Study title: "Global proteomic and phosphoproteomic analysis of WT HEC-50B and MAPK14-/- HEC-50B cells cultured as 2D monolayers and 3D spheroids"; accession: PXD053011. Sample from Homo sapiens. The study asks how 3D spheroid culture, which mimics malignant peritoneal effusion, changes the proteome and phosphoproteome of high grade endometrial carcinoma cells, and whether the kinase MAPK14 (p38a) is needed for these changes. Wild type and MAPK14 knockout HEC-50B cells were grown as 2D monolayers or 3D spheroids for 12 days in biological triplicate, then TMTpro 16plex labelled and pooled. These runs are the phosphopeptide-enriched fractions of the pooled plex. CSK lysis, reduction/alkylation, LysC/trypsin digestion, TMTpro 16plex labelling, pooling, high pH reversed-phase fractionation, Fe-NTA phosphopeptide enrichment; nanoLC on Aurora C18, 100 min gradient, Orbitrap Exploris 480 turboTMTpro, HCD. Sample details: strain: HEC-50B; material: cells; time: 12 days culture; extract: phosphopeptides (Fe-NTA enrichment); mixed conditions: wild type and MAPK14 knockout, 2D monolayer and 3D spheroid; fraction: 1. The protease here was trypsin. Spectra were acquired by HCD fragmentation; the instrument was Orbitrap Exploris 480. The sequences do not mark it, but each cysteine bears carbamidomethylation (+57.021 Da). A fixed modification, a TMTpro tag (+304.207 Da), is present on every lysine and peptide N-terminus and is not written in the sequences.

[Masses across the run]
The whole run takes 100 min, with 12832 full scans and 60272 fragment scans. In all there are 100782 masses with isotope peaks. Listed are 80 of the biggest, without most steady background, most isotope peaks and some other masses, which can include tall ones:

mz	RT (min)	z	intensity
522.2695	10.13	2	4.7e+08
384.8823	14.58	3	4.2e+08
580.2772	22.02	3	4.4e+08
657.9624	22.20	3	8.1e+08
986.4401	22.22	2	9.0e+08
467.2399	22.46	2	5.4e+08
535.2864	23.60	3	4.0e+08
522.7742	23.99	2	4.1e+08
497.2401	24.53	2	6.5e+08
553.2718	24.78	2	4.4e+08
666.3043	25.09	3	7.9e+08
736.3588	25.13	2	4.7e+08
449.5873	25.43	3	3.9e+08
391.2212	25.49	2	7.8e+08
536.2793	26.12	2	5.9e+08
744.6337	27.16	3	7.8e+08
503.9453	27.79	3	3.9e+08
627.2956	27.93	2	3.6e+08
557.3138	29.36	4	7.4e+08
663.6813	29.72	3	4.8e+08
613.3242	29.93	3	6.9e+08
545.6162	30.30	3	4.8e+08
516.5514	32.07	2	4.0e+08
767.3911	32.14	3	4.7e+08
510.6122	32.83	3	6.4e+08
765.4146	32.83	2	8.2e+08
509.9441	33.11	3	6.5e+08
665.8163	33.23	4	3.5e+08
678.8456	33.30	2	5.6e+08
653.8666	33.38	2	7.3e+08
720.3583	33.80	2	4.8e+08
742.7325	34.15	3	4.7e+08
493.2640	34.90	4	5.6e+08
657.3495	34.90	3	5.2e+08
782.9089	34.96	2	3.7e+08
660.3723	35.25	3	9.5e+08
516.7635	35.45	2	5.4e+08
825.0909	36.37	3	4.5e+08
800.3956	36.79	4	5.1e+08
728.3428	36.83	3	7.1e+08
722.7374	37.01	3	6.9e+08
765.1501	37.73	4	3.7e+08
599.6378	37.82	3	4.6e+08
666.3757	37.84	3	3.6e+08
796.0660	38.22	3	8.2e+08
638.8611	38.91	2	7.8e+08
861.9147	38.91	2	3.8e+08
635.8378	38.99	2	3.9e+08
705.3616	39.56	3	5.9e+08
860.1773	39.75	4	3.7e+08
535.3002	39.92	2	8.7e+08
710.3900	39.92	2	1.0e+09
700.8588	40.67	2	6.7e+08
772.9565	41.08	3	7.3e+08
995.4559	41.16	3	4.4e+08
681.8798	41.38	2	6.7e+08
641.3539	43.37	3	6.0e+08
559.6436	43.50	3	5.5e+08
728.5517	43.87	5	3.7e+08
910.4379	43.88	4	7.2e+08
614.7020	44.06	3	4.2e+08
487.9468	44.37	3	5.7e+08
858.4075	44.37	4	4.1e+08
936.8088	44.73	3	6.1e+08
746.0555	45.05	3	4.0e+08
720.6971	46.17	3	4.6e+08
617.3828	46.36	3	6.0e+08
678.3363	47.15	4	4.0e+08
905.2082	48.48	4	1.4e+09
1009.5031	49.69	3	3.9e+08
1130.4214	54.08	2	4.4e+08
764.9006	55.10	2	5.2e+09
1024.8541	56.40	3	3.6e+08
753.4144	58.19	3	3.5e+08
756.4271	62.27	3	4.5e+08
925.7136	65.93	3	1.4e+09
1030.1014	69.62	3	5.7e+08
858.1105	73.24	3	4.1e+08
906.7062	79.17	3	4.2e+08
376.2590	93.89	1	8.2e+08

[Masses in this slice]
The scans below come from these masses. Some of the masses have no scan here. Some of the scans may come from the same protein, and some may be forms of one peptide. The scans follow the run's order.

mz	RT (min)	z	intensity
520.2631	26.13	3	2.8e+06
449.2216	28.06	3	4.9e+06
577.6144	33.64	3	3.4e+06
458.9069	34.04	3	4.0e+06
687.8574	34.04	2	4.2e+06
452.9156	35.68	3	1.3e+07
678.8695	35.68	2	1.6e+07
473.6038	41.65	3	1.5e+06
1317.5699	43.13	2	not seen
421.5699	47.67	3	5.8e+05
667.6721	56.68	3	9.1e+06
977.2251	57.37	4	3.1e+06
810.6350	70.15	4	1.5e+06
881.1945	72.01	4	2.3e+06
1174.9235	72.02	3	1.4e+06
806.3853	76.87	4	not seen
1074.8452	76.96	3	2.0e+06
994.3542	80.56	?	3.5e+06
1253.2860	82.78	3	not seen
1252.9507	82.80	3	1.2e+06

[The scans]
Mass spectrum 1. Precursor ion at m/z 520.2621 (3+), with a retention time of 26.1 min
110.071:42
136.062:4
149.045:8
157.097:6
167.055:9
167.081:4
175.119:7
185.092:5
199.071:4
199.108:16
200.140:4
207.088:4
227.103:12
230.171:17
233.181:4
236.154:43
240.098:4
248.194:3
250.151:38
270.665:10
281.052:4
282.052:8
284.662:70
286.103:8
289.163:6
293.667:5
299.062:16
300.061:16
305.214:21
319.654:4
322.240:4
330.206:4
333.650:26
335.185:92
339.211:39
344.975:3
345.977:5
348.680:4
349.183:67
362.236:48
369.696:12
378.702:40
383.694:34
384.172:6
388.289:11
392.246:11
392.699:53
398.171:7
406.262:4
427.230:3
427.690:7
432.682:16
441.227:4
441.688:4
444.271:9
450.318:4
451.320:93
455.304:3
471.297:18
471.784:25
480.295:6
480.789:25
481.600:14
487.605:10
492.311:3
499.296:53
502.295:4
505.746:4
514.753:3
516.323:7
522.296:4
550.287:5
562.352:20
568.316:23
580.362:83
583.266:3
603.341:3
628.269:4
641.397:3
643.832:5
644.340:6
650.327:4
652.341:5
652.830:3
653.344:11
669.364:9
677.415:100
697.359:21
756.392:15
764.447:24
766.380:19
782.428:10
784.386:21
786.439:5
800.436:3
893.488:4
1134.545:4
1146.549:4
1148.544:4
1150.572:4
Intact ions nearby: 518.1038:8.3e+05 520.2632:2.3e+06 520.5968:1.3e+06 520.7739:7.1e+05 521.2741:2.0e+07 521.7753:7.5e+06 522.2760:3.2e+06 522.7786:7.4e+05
Interpreted peaks: 451.32 (y1 +K), 580.36 (y2 +E), 677.42 (y3 +P), 339.21 (y3++), 764.45 (y4 +S), 893.49 (y5 +E), 362.24 (b1 +G), 499.30 (b2 +H), 250.15 (b2++), 333.65 (b3++ +S[Phospho]), 398.17 (b4++ +E), 441.69 (b5++ +S), 562.35 (y2-H2O), 330.21 (y3-H2O++), 550.29 (y7-H3PO4++), 568.32 (b3-H3PO4), 284.66 (b3-H3PO4++), 697.36 (b4-H3PO4), 349.18 (b4-H3PO4++), 784.39 (b5-H3PO4), 392.70 (b5-H3PO4++), 432.68 (b5-H2O++), 441.23 (b6-H3PO4++), 505.75 (b7-H3PO4++), 471.30 (a2), 487.61 (precursor-H3PO4+++), 157.10 (SP-CO internal), 167.08 (SP-H2O internal), 185.09 (SP internal), 199.11 (PE-CO internal), 227.10 (PE internal), 110.07 (imm H), 305.21 (tag ion)
Top hit: GHS[Phospho]ESPEK
Confidence in the match: secure, 99%
Also possible: n/a

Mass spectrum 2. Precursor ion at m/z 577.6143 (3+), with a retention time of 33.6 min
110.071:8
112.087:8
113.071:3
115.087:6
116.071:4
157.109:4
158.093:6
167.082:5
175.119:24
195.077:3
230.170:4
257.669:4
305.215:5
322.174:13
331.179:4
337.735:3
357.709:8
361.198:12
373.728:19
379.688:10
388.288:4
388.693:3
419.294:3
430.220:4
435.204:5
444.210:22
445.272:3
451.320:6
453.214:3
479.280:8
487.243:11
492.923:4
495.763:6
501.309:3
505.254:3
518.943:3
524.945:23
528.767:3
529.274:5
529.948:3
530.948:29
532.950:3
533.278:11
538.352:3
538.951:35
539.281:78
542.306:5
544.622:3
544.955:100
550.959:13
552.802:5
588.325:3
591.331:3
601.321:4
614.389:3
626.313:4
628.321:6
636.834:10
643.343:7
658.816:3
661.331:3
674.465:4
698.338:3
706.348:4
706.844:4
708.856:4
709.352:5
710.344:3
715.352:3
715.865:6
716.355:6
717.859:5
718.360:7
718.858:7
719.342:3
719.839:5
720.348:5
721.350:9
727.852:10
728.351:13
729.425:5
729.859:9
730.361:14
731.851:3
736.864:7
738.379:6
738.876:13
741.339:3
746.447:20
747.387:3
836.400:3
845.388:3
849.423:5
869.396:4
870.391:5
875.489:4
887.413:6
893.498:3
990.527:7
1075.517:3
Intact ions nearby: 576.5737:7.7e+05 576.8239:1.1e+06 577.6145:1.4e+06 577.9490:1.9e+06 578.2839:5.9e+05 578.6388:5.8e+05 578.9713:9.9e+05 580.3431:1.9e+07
Interpreted peaks: 175.12 (y1 +R), 361.20 (y2 +W), 746.45 (b4), 373.73 (b4++), 875.49 (b5 +E), 495.76 (b6++ +D), 157.11 (y1-H2O), 158.09 (y1-NH3), 430.22 (y3-H3PO4), 487.24 (y4-H3PO4), 643.34 (y5-H3PO4), 322.17 (y5-H3PO4++), 379.69 (y6-H3PO4++), 887.41 (y7-H3PO4), 444.21 (y7-H3PO4++), 501.31 (b2-NH3), 614.39 (b3-NH3), 729.43 (b4-NH3), 636.83 (b9-H3PO4++), 544.96 (precursor-H3PO4+++), 112.09 (imm R-NH3), 305.22 (tag ion)
Top hit: RGLDEDRGS[Phospho]WR
Confidence in the match: secure, 99%
Also possible: n/a

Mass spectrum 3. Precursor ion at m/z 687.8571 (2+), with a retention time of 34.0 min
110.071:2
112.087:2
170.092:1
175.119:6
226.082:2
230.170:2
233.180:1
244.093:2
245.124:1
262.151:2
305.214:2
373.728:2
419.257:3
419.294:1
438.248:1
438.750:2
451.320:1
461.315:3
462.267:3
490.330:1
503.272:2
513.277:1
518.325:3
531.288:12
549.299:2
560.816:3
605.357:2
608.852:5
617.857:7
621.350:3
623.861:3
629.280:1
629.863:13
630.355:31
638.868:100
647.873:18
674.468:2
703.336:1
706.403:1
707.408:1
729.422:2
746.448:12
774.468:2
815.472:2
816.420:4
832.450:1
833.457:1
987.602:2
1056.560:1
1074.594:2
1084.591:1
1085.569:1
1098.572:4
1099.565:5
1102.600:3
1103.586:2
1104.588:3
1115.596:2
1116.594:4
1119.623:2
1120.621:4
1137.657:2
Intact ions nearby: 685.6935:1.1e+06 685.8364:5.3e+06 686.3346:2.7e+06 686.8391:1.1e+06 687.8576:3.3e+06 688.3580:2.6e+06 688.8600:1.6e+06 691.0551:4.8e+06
Interpreted peaks: 175.12 (y1 +R), 262.15 (y2 +S), 462.27 (y4 +SL), 461.32 (b1 +R), 746.45 (b4 +LGD), 373.73 (b4++), 245.12 (y2-NH3), 531.29 (y5-H3PO4), 703.34 (y7-H3PO4), 816.42 (y8-H3PO4), 729.42 (b4-NH3), 815.47 (b5-H3PO4), 638.87 (precursor-H3PO4++), 112.09 (imm R-NH3), 305.21 (tag ion)
Top hit: RLGDS[Phospho]SLSR
Confidence in the match: probable, 95%
Also possible: n/a

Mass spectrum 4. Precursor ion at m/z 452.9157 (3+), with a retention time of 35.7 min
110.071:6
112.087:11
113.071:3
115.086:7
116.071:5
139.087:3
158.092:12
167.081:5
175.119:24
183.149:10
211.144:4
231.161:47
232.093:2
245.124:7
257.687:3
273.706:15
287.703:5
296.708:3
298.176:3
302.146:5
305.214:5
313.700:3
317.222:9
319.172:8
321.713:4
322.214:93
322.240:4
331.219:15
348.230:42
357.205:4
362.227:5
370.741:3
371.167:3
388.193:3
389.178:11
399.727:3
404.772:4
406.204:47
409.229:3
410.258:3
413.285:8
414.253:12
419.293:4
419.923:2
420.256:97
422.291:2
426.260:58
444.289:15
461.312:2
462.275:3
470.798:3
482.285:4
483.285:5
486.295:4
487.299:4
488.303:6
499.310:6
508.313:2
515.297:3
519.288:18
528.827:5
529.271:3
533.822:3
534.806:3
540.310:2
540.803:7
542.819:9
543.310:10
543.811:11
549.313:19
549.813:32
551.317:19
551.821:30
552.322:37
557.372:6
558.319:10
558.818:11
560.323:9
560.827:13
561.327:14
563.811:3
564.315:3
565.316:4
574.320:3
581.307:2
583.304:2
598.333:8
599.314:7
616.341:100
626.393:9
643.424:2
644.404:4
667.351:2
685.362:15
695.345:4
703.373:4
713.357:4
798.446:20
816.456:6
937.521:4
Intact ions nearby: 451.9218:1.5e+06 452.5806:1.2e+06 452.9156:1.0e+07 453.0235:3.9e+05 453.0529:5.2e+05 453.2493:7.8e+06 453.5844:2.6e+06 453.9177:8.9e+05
Interpreted peaks: 175.12 (y1 +R), 487.30 (y4 +AQL), 616.34 (y5 +E), 461.31 (b1 +R), 231.16 (b1++), 287.70 (b2++ +L), 158.09 (y1-NH3), 598.33 (y5-H2O), 599.31 (y5-NH3), 685.36 (y6-H3PO4), 798.45 (y7-H3PO4), 399.73 (y7-H3PO4++), 557.37 (b2-NH3), 643.42 (b3-H3PO4), 322.21 (b3-H3PO4++), 583.30 (b7-NH3++), 420.26 (precursor-H3PO4+++), 112.09 (imm R-NH3), 305.21 (tag ion)
Top hit: RLS[Phospho]EAQLR
Confidence in the match: secure, 98%
Also possible: n/a

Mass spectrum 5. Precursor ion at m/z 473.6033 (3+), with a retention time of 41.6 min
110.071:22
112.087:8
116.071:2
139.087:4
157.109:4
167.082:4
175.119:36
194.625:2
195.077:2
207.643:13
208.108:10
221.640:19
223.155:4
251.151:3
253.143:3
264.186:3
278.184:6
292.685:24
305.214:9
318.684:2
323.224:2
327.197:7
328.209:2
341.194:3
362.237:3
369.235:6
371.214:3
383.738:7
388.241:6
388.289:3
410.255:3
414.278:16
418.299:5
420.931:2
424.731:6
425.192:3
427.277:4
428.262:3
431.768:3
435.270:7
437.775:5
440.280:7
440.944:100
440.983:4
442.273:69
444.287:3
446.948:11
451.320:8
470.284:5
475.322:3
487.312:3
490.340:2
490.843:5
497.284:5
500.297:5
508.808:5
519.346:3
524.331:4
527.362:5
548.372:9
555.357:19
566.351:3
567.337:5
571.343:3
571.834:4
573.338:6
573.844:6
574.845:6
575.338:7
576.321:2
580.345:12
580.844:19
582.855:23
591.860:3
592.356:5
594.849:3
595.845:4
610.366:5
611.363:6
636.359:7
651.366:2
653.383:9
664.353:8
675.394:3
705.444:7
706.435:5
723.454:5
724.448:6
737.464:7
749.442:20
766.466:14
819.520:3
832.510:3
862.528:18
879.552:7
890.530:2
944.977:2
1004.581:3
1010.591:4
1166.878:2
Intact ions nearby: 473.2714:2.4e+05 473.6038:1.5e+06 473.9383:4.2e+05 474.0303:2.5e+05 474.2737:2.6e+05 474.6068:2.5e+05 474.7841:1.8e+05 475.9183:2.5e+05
Interpreted peaks: 175.12 (y1 +R), 388.24 (y3 +GR), 194.63 (y3++), 487.31 (y4 +V), 292.69 (y5++ +P), 442.27 (b1 +H), 221.64 (b1++), 555.36 (b2 +L), 278.18 (b2++), 157.11 (y1-H2O), 371.21 (y3-NH3), 470.28 (y4-NH3), 567.34 (y5-NH3), 653.38 (y6-H3PO4), 327.20 (y6-H3PO4++), 766.47 (y7-H3PO4), 383.74 (y7-H3PO4++), 879.55 (y8-H3PO4), 440.28 (y8-H3PO4++), 737.46 (b4-H3PO4), 369.24 (b4-H3PO4++), 414.28 (a1), 527.36 (a2), 440.94 (precursor-H3PO4+++), 110.07 (imm H), 112.09 (imm R-NH3), 305.21 (tag ion)
Top hit: HLLS[Phospho]PVGRR
Confidence in the match: secure, 99%
Also possible: n/a

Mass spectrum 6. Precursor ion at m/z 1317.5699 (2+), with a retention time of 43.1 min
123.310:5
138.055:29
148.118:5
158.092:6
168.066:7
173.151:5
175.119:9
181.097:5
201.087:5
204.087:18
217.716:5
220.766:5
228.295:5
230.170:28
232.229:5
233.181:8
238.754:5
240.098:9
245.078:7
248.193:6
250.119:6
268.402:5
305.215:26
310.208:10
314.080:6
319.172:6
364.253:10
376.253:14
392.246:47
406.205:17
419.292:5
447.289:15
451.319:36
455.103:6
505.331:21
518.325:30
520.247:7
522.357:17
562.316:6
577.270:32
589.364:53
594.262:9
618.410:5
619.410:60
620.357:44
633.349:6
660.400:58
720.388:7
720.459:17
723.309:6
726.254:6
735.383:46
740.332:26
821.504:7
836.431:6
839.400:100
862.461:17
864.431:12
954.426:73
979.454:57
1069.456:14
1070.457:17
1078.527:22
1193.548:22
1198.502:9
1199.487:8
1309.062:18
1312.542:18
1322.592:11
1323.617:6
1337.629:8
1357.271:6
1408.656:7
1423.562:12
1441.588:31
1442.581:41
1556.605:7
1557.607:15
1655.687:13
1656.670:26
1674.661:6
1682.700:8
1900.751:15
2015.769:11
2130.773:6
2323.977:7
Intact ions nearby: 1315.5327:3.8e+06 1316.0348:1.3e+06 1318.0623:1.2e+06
Interpreted peaks: 175.12 (y1 +R), 319.17 (y3 +SG), 406.21 (y4 +S), 520.25 (y5 +N), 577.27 (y6 +G), 740.33 (y7 +Y), 839.40 (y8 +V), 954.43 (y9 +D), 1069.46 (y10 +D), 1198.50 (y11 +E), 1312.54 (y12 +N), 1441.59 (y13 +E), 1556.61 (y14 +D), 1655.69 (y15 +V), 392.25 (b1 +S), 505.33 (b2 +I), 620.36 (b3 +D), 735.38 (b4 +D), 864.43 (b5 +E), 979.45 (b6 +D), 1078.53 (b7 +V), 1193.55 (b8 +D), 1322.59 (b9 +E), 158.09 (y1-NH3), 723.31 (y7-NH3), 1423.56 (y13-H2O), 364.25 (a1), 836.43 (a5), 1309.06 (precursor-NH3++), 245.08 (DE internal), 305.22 (tag ion), 1070.46 (y10 isotope), 1442.58 (y13 isotope)
Top hit: SIDDEDVDENEDDVYGNSSGR
Confidence in the match: secure, 99%
Also possible: n/a

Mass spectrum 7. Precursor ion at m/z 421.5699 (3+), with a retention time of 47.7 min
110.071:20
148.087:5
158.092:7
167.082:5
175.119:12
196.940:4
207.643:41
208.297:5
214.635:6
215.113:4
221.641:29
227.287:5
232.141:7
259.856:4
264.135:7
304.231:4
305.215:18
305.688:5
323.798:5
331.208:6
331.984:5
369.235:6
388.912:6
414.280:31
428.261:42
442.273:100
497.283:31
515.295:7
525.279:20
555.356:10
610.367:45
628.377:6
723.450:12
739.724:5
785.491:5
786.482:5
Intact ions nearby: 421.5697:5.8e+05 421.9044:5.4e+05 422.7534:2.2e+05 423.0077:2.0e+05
Compared with scan 5, the neutral mass is about 156.10 Da lighter. Shared peaks include that scan's b1, b1++, b2 and y1. Moved by the same mass, divided by the ion's charge: that scan's y3 to 232.14 (y2 here), y4 to 331.21 (y3 here), y5++ to 214.64 (y4++ here).
Interpreted peaks: 175.12 (y1 +R), 232.14 (y2 +G), 331.21 (y3 +V), 428.26 (y4 +P), 214.64 (y4++), 442.27 (b1 +H), 221.64 (b1++), 555.36 (b2 +L), 158.09 (y1-NH3), 215.11 (y2-NH3), 497.28 (y5-H3PO4), 610.37 (y6-H3PO4), 305.69 (y6-H3PO4++), 723.45 (y7-H3PO4), 369.24 (b4-H3PO4++), 414.28 (a1), 388.91 (precursor-H3PO4+++), 110.07 (imm H), 305.22 (tag ion)
Top hit: HLLS[Phospho]PVGR
Confidence in the match: secure, 99%
Also possible: n/a

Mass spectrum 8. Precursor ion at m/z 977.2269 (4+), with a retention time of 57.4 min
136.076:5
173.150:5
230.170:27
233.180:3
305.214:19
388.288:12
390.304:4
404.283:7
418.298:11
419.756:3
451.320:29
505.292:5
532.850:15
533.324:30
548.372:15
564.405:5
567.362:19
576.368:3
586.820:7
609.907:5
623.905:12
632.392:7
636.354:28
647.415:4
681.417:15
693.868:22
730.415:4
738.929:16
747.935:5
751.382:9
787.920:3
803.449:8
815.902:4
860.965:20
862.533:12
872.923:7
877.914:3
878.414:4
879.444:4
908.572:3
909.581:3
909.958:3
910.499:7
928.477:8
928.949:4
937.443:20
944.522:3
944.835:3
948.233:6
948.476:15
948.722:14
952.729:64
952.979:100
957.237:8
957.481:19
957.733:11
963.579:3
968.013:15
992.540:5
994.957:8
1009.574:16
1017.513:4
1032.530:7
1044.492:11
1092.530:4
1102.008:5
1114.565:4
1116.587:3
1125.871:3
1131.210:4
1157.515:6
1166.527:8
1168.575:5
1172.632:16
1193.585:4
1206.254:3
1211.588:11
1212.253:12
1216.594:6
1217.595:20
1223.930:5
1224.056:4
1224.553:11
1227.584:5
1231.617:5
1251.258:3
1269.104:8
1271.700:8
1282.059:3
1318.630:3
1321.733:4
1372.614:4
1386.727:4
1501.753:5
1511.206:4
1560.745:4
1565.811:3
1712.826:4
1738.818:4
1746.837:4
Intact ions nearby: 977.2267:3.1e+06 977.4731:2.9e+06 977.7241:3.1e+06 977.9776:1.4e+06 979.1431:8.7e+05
Interpreted peaks: 451.32 (y1 +K), 419.76 (y5++), 1009.57 (y7 +GN), 505.29 (y7++), 1172.63 (y8 +Y), 586.82 (y8++), 1271.70 (y9 +V), 636.35 (y9++), 1386.73 (y10 +D), 693.87 (y10++), 1501.75 (y11 +D), 751.38 (y11++), 815.90 (y12++ +E), 872.92 (y13++ +N), 937.44 (y14++ +E), 994.96 (y15++ +D), 1044.49 (y16++ +V), 1102.01 (y17++ +D), 1166.53 (y18++ +E), 418.30 (b1 +L), 533.32 (b2 +D), 632.39 (b3 +V), 532.85 (b4++ +K), 787.92 (b8++), 909.96 (b10++ +ED), 647.42 (y3-NH3), 992.54 (y7-NH3), 1157.52 (y18-H2O++), 1372.61 (y22-H3PO4++), 567.36 (b5-H3PO4++), 623.91 (b6-H3PO4++), 681.42 (b7-H3PO4++), 738.93 (b8-H3PO4++), 803.45 (b9-H3PO4++), 860.97 (b10-H3PO4++), 910.50 (b11-H3PO4++), 968.01 (b12-H3PO4++), 1032.53 (b13-H3PO4++), 1211.59 (b16-H3PO4++), 1269.10 (b17-H3PO4++), 1318.63 (b18-H3PO4++), 390.30 (a1), 952.73 (precursor-H3PO4++++), 136.08 (imm Y), 305.21 (tag ion), 952.98 (precursor-H3PO4++++ isotope)
Top hit: LDVKS[Phospho]IDDEDVDENEDDVYGNSSGRK
Confidence in the match: secure, 99%
Also possible: n/a

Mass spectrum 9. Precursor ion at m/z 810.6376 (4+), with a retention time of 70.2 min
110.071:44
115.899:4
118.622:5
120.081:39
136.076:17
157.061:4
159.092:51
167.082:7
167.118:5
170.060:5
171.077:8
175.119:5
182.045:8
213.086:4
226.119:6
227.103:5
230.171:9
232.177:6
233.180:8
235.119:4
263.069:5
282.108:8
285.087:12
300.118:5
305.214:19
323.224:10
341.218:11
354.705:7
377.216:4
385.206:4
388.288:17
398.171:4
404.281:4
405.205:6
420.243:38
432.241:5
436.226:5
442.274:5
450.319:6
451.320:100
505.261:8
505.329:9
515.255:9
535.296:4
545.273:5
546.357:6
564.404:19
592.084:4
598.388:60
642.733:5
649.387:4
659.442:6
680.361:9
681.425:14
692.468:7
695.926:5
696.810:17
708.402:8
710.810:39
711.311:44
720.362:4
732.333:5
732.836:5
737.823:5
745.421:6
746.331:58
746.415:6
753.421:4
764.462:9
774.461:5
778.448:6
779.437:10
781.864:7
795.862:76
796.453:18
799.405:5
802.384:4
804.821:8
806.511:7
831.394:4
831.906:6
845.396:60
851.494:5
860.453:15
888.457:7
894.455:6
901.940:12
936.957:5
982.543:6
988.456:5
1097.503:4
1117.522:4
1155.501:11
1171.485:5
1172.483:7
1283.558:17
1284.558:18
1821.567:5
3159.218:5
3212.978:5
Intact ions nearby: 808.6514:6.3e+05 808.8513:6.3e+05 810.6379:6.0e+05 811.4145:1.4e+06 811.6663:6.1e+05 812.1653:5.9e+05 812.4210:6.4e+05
Interpreted peaks: 451.32 (y1 +K), 598.39 (y2 +F), 745.42 (y3 +M[Oxidation]), 860.45 (y4 +D), 420.24 (b1 +D), 680.36 (b3 +PY), 1155.50 (b7), 1283.56 (b9 +GA), 710.81 (b10++ +H), 746.33 (b11++ +A), 795.86 (b12++ +V), 845.40 (b13++ +V), 901.94 (b14++ +I), 681.43 (y3-CH4SO), 796.45 (y4-CH4SO), 515.26 (y5-NH3++), 263.07 (DM[Oxidation] internal), 110.07 (imm H), 120.08 (imm F), 136.08 (imm Y), 159.09 (imm W), 305.21 (tag ion), 711.31 (b10++ isotope), 1284.56 (b9 isotope)
Top hit: DPYEACDGAHAVVICTEWDM[Oxidation]FK with an M+1 precursor
Confidence in the match: secure, 99%
Also possible: n/a

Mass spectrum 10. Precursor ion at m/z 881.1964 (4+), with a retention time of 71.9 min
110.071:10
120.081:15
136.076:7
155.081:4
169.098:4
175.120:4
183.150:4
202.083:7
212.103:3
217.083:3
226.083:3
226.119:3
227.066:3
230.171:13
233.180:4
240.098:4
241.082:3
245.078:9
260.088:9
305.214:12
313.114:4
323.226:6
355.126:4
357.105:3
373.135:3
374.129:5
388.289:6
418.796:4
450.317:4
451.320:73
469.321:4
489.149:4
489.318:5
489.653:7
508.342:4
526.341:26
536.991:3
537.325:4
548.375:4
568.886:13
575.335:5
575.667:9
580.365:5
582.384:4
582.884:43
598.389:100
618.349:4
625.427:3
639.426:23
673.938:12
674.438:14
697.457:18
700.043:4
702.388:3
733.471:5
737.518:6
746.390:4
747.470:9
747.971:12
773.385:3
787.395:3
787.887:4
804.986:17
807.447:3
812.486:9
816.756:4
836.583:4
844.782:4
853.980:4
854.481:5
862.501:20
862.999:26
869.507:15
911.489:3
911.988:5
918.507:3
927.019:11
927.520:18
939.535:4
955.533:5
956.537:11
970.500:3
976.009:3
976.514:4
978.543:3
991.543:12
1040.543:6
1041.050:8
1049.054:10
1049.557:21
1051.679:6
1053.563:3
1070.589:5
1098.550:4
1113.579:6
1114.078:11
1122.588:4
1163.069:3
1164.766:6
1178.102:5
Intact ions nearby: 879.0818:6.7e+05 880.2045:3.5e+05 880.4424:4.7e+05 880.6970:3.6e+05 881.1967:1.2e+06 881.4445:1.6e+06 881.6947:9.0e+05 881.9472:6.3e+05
Interpreted peaks: 451.32 (y1 +K), 598.39 (y2 +F), 697.46 (y3 +V), 812.49 (y4 +D), 869.51 (y5 +G), 956.54 (y6 +S), 1070.59 (y7 +N), 737.52 (b1 +K), 836.58 (b2 +V), 418.80 (b2++), 469.32 (b3++ +T), 1051.68 (b4 +N), 526.34 (b4++), 1164.77 (b5 +I), 582.88 (b5++), 639.43 (b6++ +I), 853.98 (b9++ +S[Phospho]FD), 911.49 (b10++ +D), 976.01 (b11++ +E), 1053.56 (y7-NH3), 673.94 (b7-H3PO4++), 747.47 (b8-H3PO4++), 804.99 (b9-H3PO4++), 862.50 (b10-H3PO4++), 927.02 (b11-H3PO4++), 991.54 (b12-H3PO4++), 1049.05 (b13-H3PO4++), 1113.58 (b14-H3PO4++), 202.08 (NS internal), 217.08 (DE-CO internal), 227.07 (DE-H2O internal), 245.08 (DE internal), 260.09 (SGD internal), 355.13 (DEQ-H2O internal), 373.14 (DEQ internal), 374.13 (NSGD internal), 489.15 (DDEE internal), 120.08 (imm F), 305.21 (tag ion), 674.44 (b7-H3PO4++ isotope), 747.97 (b8-H3PO4++ isotope), 854.48 (b9++ isotope), 863.00 (b10-H3PO4++ isotope), 911.99 (b10++ isotope), 927.52 (b11-H3PO4++ isotope), 976.51 (b11++ isotope), 1049.56 (b13-H3PO4++ isotope), 1114.08 (b14-H3PO4++ isotope)
Top hit: KVTNIIS[Phospho]FDDEEDEQNSGDVFK
Confidence in the match: secure, 99%
Also possible: n/a

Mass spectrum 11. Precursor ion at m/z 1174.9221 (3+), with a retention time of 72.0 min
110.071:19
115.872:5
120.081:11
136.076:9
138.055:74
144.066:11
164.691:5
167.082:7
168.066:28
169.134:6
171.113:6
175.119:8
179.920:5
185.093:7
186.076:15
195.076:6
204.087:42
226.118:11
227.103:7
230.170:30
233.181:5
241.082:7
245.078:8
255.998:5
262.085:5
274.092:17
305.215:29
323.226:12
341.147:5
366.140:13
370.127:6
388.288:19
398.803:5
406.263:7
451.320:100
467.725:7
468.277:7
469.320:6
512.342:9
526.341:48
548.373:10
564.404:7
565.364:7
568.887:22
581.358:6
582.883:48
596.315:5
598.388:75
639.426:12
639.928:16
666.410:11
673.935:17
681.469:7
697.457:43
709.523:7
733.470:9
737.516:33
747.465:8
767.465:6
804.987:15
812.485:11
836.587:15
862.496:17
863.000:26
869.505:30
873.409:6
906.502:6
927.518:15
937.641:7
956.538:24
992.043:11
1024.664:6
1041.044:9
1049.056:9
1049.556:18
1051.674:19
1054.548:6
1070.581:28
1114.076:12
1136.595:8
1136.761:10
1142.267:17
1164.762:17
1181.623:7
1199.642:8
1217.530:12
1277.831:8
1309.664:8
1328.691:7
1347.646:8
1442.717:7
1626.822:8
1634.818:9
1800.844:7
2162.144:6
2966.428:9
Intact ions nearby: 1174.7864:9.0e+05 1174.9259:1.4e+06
Interpreted peaks: 451.32 (y1 +K), 598.39 (y2 +F), 697.46 (y3 +V), 812.49 (y4 +D), 869.51 (y5 +G), 956.54 (y6 +S), 1070.58 (y7 +N), 1442.72 (y10 +DEQ), 737.52 (b1 +K), 836.59 (b2 +V), 937.64 (b3 +T), 469.32 (b3++), 1051.67 (b4 +N), 526.34 (b4++), 1164.76 (b5 +I), 582.88 (b5++), 639.43 (b6++ +I), 581.36 (y2-NH3), 1181.62 (y8-NH3), 1309.66 (y9-H2O), 673.94 (b7-H3PO4++), 747.47 (b8-H3PO4++), 804.99 (b9-H3PO4++), 862.50 (b10-H3PO4++), 1049.06 (b13-H3PO4++), 709.52 (a1), 1136.76 (a5), 245.08 (DE internal), 120.08 (imm F), 305.22 (tag ion), 639.93 (b6++ isotope), 863.00 (b10-H3PO4++ isotope), 1049.56 (b13-H3PO4++ isotope)
Top hit: KVTNIIS[Phospho]FDDEEDEQNSGDVFK with an M+1 precursor
Confidence in the match: secure, 99%
Also possible: n/a

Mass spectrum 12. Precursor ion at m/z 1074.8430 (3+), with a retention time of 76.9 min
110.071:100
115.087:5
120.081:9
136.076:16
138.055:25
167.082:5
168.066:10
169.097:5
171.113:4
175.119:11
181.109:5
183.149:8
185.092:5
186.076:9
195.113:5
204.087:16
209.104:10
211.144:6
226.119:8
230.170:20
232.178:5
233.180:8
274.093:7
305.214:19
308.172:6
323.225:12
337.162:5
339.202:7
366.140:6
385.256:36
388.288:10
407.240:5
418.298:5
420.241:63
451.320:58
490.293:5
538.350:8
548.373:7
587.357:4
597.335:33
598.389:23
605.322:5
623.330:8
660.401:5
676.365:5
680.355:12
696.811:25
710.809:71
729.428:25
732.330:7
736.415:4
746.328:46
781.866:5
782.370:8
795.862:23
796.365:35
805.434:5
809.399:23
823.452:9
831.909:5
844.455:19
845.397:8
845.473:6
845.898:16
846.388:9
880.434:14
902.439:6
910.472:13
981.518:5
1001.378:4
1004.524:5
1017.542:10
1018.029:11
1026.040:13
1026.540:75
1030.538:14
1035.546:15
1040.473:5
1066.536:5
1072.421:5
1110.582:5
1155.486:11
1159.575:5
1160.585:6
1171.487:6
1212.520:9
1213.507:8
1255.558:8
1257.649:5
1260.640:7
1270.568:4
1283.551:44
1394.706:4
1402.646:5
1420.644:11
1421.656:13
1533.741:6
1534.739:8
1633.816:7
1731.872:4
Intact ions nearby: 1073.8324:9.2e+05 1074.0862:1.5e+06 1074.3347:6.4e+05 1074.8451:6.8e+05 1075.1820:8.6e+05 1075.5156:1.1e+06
Interpreted peaks: 451.32 (y1 +K), 598.39 (y2 +F), 729.43 (y3 +M), 844.46 (y4 +D), 1030.54 (y5 +W), 1159.58 (y6 +E), 1420.64 (y8 +CT), 1533.74 (y9 +I), 1731.87 (y11 +VV), 420.24 (b1 +D), 680.36 (b3 +PY), 809.40 (b4 +E), 880.43 (b5 +A), 1040.47 (b6 +C), 1155.49 (b7 +D), 1212.52 (b8 +G), 1283.55 (b9 +A), 710.81 (b10++ +H), 746.33 (b11++ +A), 795.86 (b12++ +V), 845.40 (b13++ +V), 1402.65 (y8-H2O), 1255.56 (a9), 171.11 (AV internal), 181.11 (AH-CO internal), 209.10 (AH internal), 308.17 (HAV internal), 337.16 (GAHA internal), 407.24 (HAVV internal), 110.07 (imm H), 120.08 (imm F), 136.08 (imm Y), 305.21 (tag ion), 796.37 (b12++ isotope), 845.90 (b13++ isotope), 1160.59 (y6 isotope), 1421.66 (y8 isotope), 1534.74 (y9 isotope)
Top hit: DPYEACDGAHAVVICTEWDMFK
Confidence in the match: secure, 99%
Also possible: n/a

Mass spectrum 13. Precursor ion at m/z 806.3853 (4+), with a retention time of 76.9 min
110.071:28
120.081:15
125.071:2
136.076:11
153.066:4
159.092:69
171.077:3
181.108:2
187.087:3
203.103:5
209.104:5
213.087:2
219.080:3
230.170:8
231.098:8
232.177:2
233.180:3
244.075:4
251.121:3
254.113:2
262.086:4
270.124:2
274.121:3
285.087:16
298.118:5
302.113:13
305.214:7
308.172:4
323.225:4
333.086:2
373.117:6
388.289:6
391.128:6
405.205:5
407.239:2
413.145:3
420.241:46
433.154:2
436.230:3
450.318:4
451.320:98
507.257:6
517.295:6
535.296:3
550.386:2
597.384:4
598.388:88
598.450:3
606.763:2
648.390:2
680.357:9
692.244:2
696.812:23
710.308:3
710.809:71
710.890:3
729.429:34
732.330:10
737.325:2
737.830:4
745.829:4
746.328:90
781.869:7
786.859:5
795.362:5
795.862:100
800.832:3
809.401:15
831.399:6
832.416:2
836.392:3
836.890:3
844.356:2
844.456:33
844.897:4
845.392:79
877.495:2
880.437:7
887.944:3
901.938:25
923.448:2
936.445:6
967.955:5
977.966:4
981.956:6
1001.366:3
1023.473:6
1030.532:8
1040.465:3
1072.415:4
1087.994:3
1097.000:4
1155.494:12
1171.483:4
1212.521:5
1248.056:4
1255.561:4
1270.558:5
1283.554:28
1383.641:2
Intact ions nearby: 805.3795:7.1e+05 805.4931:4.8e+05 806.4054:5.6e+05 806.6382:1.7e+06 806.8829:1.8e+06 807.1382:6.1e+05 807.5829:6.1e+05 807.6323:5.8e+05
The same neutral mass as scan 12, in a different charge state and at about the same time. Recurring here: that scan's b11++, b12++, b13++, y1, y2, y3, y4 and y5.
Interpreted peaks: 451.32 (y1 +K), 598.39 (y2 +F), 729.43 (y3 +M), 844.46 (y4 +D), 1030.53 (y5 +W), 420.24 (b1 +D), 517.30 (b2 +P), 680.36 (b3 +Y), 809.40 (b4 +E), 880.44 (b5 +A), 1040.47 (b6 +C), 1155.49 (b7 +D), 1212.52 (b8 +G), 1283.55 (b9 +A), 710.81 (b10++ +H), 746.33 (b11++ +A), 795.86 (b12++ +V), 845.39 (b13++ +V), 901.94 (b14++ +I), 981.96 (b15++ +C), 1097.00 (b17++ +TE), 507.26 (y5-NH3++), 737.33 (b11-H2O++), 786.86 (b12-H2O++), 836.39 (b13-H2O++), 1023.47 (b16-H2O++), 1087.99 (b17-H2O++), 1255.56 (a9), 181.11 (AH-CO internal), 203.10 (TE-CO internal), 209.10 (AH internal), 213.09 (TE-H2O internal), 231.10 (TE internal), 244.08 (CT-H2O internal), 262.09 (CT internal), 274.12 (IC internal), 302.11 (WD internal), 308.17 (HAV internal), 333.09 (CDG internal), 373.12 (CTE-H2O internal), 391.13 (CTE internal), 407.24 (HAVV internal), 433.15 (WDM internal), 110.07 (imm H), 120.08 (imm F), 136.08 (imm Y), 159.09 (imm W), 305.21 (tag ion), 737.83 (b11-H2O++ isotope), 836.89 (b13-H2O++ isotope)
Top hit: DPYEACDGAHAVVICTEWDMFK
Confidence in the match: secure, 99%
Also possible: n/a

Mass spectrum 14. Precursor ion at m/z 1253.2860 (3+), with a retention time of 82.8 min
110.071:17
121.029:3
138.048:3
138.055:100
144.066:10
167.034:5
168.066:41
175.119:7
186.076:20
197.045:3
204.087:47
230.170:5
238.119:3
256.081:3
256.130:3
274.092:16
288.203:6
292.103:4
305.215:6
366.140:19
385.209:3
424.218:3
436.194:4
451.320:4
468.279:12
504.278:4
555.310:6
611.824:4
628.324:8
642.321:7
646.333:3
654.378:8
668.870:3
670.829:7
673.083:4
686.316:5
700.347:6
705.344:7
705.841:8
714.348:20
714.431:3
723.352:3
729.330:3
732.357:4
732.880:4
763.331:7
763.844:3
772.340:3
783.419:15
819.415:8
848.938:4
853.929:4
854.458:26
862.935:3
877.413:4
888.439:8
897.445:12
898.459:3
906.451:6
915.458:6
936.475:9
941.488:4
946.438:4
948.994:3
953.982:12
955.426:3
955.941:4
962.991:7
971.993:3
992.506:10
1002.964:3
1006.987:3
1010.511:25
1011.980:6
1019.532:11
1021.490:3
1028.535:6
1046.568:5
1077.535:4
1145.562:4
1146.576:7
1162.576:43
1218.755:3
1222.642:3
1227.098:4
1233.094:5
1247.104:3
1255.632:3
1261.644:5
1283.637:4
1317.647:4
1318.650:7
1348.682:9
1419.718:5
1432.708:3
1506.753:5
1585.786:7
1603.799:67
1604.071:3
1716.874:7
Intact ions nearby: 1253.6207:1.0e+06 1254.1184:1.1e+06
Interpreted peaks: 175.12 (y1 +R), 288.20 (y2 +L), 504.28 (y4 +SE), 936.48 (y8), 1162.58 (y10 +PE), 1261.64 (y11 +V), 1348.68 (y12 +S), 1419.72 (y13 +A), 1506.75 (y14 +S), 1603.80 (y15 +P), 1716.87 (y16 +L), 468.28 (b1 +Y), 555.31 (b2 +S), 654.38 (b3 +V), 783.42 (b4 +E), 854.46 (b5 +A), 941.49 (b6 +S), 772.34 (b12++), 877.41 (b14++ +PL), 1077.54 (b18++), 1145.56 (y10-NH3), 1585.79 (y15-H2O), 1010.51 (b7-H3PO4), 723.35 (b12-H3PO4++), 763.33 (b12-H2O++), 915.46 (b16-H3PO4++), 955.43 (b16-H2O++), 971.99 (b17-H3PO4++), 1011.98 (b17-H2O++), 1028.54 (b18-H3PO4++), 238.12 (PSA-H2O internal), 256.13 (PSA internal), 385.21 (SPLS internal), 436.19 (PGHGS internal), 110.07 (imm H), 305.22 (tag ion), 1146.58 (y10-NH3 isotope)
Top hit: YSVEASS[Phospho]PGHGSPLSSLLPSASVPESMTISELR with an M+1 precursor
Confidence in the match: uncertain, 60%
Also possible: YSVEASSPGHGS[Phospho]PLSSLLPSASVPESMTISELR with an M+1 precursor (outside chance, 35%)
Same sequence; the site is what is uncertain.

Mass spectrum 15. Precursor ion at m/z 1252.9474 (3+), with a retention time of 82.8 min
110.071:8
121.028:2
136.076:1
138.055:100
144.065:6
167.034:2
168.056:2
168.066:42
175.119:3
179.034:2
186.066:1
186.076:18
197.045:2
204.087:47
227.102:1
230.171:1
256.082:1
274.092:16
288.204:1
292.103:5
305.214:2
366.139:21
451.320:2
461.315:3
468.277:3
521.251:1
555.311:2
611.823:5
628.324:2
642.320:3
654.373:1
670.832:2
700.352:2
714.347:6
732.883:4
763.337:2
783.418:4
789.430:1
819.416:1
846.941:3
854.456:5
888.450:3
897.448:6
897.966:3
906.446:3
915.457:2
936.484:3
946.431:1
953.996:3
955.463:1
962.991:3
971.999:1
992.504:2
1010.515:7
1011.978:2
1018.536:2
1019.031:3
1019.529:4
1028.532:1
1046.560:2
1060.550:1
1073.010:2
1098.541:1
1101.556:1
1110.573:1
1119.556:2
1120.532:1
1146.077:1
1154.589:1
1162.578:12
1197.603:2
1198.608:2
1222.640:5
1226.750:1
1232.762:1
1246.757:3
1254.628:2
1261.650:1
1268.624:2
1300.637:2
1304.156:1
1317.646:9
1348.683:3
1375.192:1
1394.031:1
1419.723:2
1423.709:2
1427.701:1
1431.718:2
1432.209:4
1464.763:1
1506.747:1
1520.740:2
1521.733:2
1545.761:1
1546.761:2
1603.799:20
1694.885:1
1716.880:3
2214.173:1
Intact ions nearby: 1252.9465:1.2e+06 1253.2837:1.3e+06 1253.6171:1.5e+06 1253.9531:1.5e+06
Interpreted peaks: 175.12 (y1 +R), 288.20 (y2 +L), 936.48 (y8), 1162.58 (y10 +PE), 1261.65 (y11 +V), 1348.68 (y12 +S), 1419.72 (y13 +A), 1506.75 (y14 +S), 1603.80 (y15 +P), 1716.88 (y16 +L), 2214.17 (y21), 468.28 (b1 +Y), 555.31 (b2 +S), 654.37 (b3 +V), 783.42 (b4 +E), 854.46 (b5 +A), 1028.53 (b7 +SS), 1010.52 (b7-H2O), 763.34 (b12-H2O++), 915.46 (b16-H3PO4++), 972.00 (b17-H3PO4++), 1011.98 (b17-H2O++), 110.07 (imm H), 136.08 (imm Y), 305.21 (tag ion)
Top hit: YSVEASSPGHGS[Phospho]PLSSLLPSASVPESMTISELR
Confidence in the match: uncertain, 50%
Also possible: YSVEASS[Phospho]PGHGSPLSSLLPSASVPESMTISELR (outside chance, 30%); YSVEAS[Phospho]SPGHGSPLSSLLPSASVPESMTISELR (outside chance, 10%)
Same sequence; the site is what is uncertain.

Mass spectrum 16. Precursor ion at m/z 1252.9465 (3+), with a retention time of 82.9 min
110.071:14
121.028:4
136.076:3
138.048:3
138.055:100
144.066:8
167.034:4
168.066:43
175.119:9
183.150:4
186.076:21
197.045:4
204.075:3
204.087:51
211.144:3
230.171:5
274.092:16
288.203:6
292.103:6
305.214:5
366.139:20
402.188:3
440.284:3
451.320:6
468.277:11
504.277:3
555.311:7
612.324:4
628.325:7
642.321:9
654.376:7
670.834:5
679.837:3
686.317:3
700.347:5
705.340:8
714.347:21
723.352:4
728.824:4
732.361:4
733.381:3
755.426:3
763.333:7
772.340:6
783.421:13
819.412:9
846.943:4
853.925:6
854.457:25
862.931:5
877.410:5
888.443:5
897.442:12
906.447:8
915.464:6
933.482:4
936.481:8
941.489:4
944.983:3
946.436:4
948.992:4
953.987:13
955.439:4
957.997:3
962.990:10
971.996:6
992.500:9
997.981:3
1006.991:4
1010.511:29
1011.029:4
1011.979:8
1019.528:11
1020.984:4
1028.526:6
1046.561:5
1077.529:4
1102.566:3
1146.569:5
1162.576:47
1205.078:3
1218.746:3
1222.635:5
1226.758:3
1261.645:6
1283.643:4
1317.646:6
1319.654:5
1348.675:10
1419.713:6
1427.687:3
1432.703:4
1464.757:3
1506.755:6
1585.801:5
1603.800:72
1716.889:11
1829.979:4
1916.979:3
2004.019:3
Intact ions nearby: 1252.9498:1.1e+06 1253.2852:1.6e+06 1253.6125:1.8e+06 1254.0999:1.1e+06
Interpreted peaks: 175.12 (y1 +R), 288.20 (y2 +L), 504.28 (y4 +SE), 936.48 (y8), 1162.58 (y10 +PE), 1261.65 (y11 +V), 1348.68 (y12 +S), 1419.71 (y13 +A), 1506.76 (y14 +S), 1603.80 (y15 +P), 1716.89 (y16 +L), 1829.98 (y17 +L), 2004.02 (y19 +SS), 468.28 (b1 +Y), 555.31 (b2 +S), 654.38 (b3 +V), 783.42 (b4 +E), 854.46 (b5 +A), 941.49 (b6 +S), 728.82 (b11++), 772.34 (b12++ +S), 877.41 (b14++ +PL), 1020.98 (b17++ +SSL), 1077.53 (b18++ +L), 1205.08 (b21++ +PSA), 1585.80 (y15-H2O), 1010.51 (b7-H3PO4), 679.84 (b11-H3PO4++), 723.35 (b12-H3PO4++), 763.33 (b12-H2O++), 955.44 (b16-H2O++), 972.00 (b17-H3PO4++), 1011.98 (b17-H2O++), 440.28 (a1), 755.43 (a4), 183.15 (PL-CO internal), 211.14 (PL internal), 110.07 (imm H), 136.08 (imm Y), 305.21 (tag ion)
Top hit: YSVEASS[Phospho]PGHGSPLSSLLPSASVPESMTISELR
Confidence in the match: uncertain, 50%
Also possible: YSVEASSPGHGS[Phospho]PLSSLLPSASVPESMTISELR (uncertain, 45%)
Same sequence; the site is what is uncertain.

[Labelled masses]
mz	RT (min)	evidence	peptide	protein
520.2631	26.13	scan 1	GHS[Phospho]ESPEK	SNX29 (or a close relative)
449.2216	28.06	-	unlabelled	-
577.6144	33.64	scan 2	RGLDEDRGS[Phospho]WR	EIF3A
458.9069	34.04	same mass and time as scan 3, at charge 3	RLGDS[Phospho]SLSR	EIF3A
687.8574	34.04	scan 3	RLGDS[Phospho]SLSR	EIF3A
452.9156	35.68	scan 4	RLS[Phospho]EAQLR	SMPD4
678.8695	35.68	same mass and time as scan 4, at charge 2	RLS[Phospho]EAQLR	SMPD4
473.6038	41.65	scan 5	HLLS[Phospho]PVGRR	SMPD4
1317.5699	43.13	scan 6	SIDDEDVDENEDDVYGNSSGR	SNX29 (or a close relative)
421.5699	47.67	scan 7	HLLS[Phospho]PVGR	SMPD4
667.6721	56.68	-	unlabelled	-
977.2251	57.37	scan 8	LDVKS[Phospho]IDDEDVDENEDDVYGNSSGRK	SNX29 (or a close relative)
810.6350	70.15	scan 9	DPYEACDGAHAVVICTEWDM[Oxidation]FK with an M+1 precursor	UGDH
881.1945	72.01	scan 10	KVTNIIS[Phospho]FDDEEDEQNSGDVFK	SNX29
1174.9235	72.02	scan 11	KVTNIIS[Phospho]FDDEEDEQNSGDVFK with an M+1 precursor	SNX29
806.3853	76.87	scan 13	DPYEACDGAHAVVICTEWDMFK	UGDH
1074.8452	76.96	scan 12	DPYEACDGAHAVVICTEWDMFK	UGDH
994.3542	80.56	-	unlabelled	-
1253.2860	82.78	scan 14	YSVEASS[Phospho]PGHGSPLSSLLPSASVPESMTISELR with an M+1 precursor (site uncertain)	SNX29
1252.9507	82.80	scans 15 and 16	YSVEASSPGHGS[Phospho]PLSSLLPSASVPESMTISELR (site uncertain)	SNX29

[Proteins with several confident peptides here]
- Scans 1, 6, 8, 10, 11, 14, 15 and 16: 5 peptides of Sorting nexin-29 (SNX29, Q8TEQ0). These scans cover residues 262-283, 340-365, 368-375 and 439-471 of its 813 residues. 3 of the peptides could also come from a close relative.
- Scans 2 and 3: 2 peptides of Eukaryotic translation initiation factor 3 subunit A (EIF3A, Q14152). These scans cover residues 877-885 and 1020-1030 of its 1382 residues.
- Scans 4, 5 and 7: 3 peptides of Sphingomyelin phosphodiesterase 4 (SMPD4, Q9NXE4). These scans cover residues 670-677 and 789-797 of its 866 residues.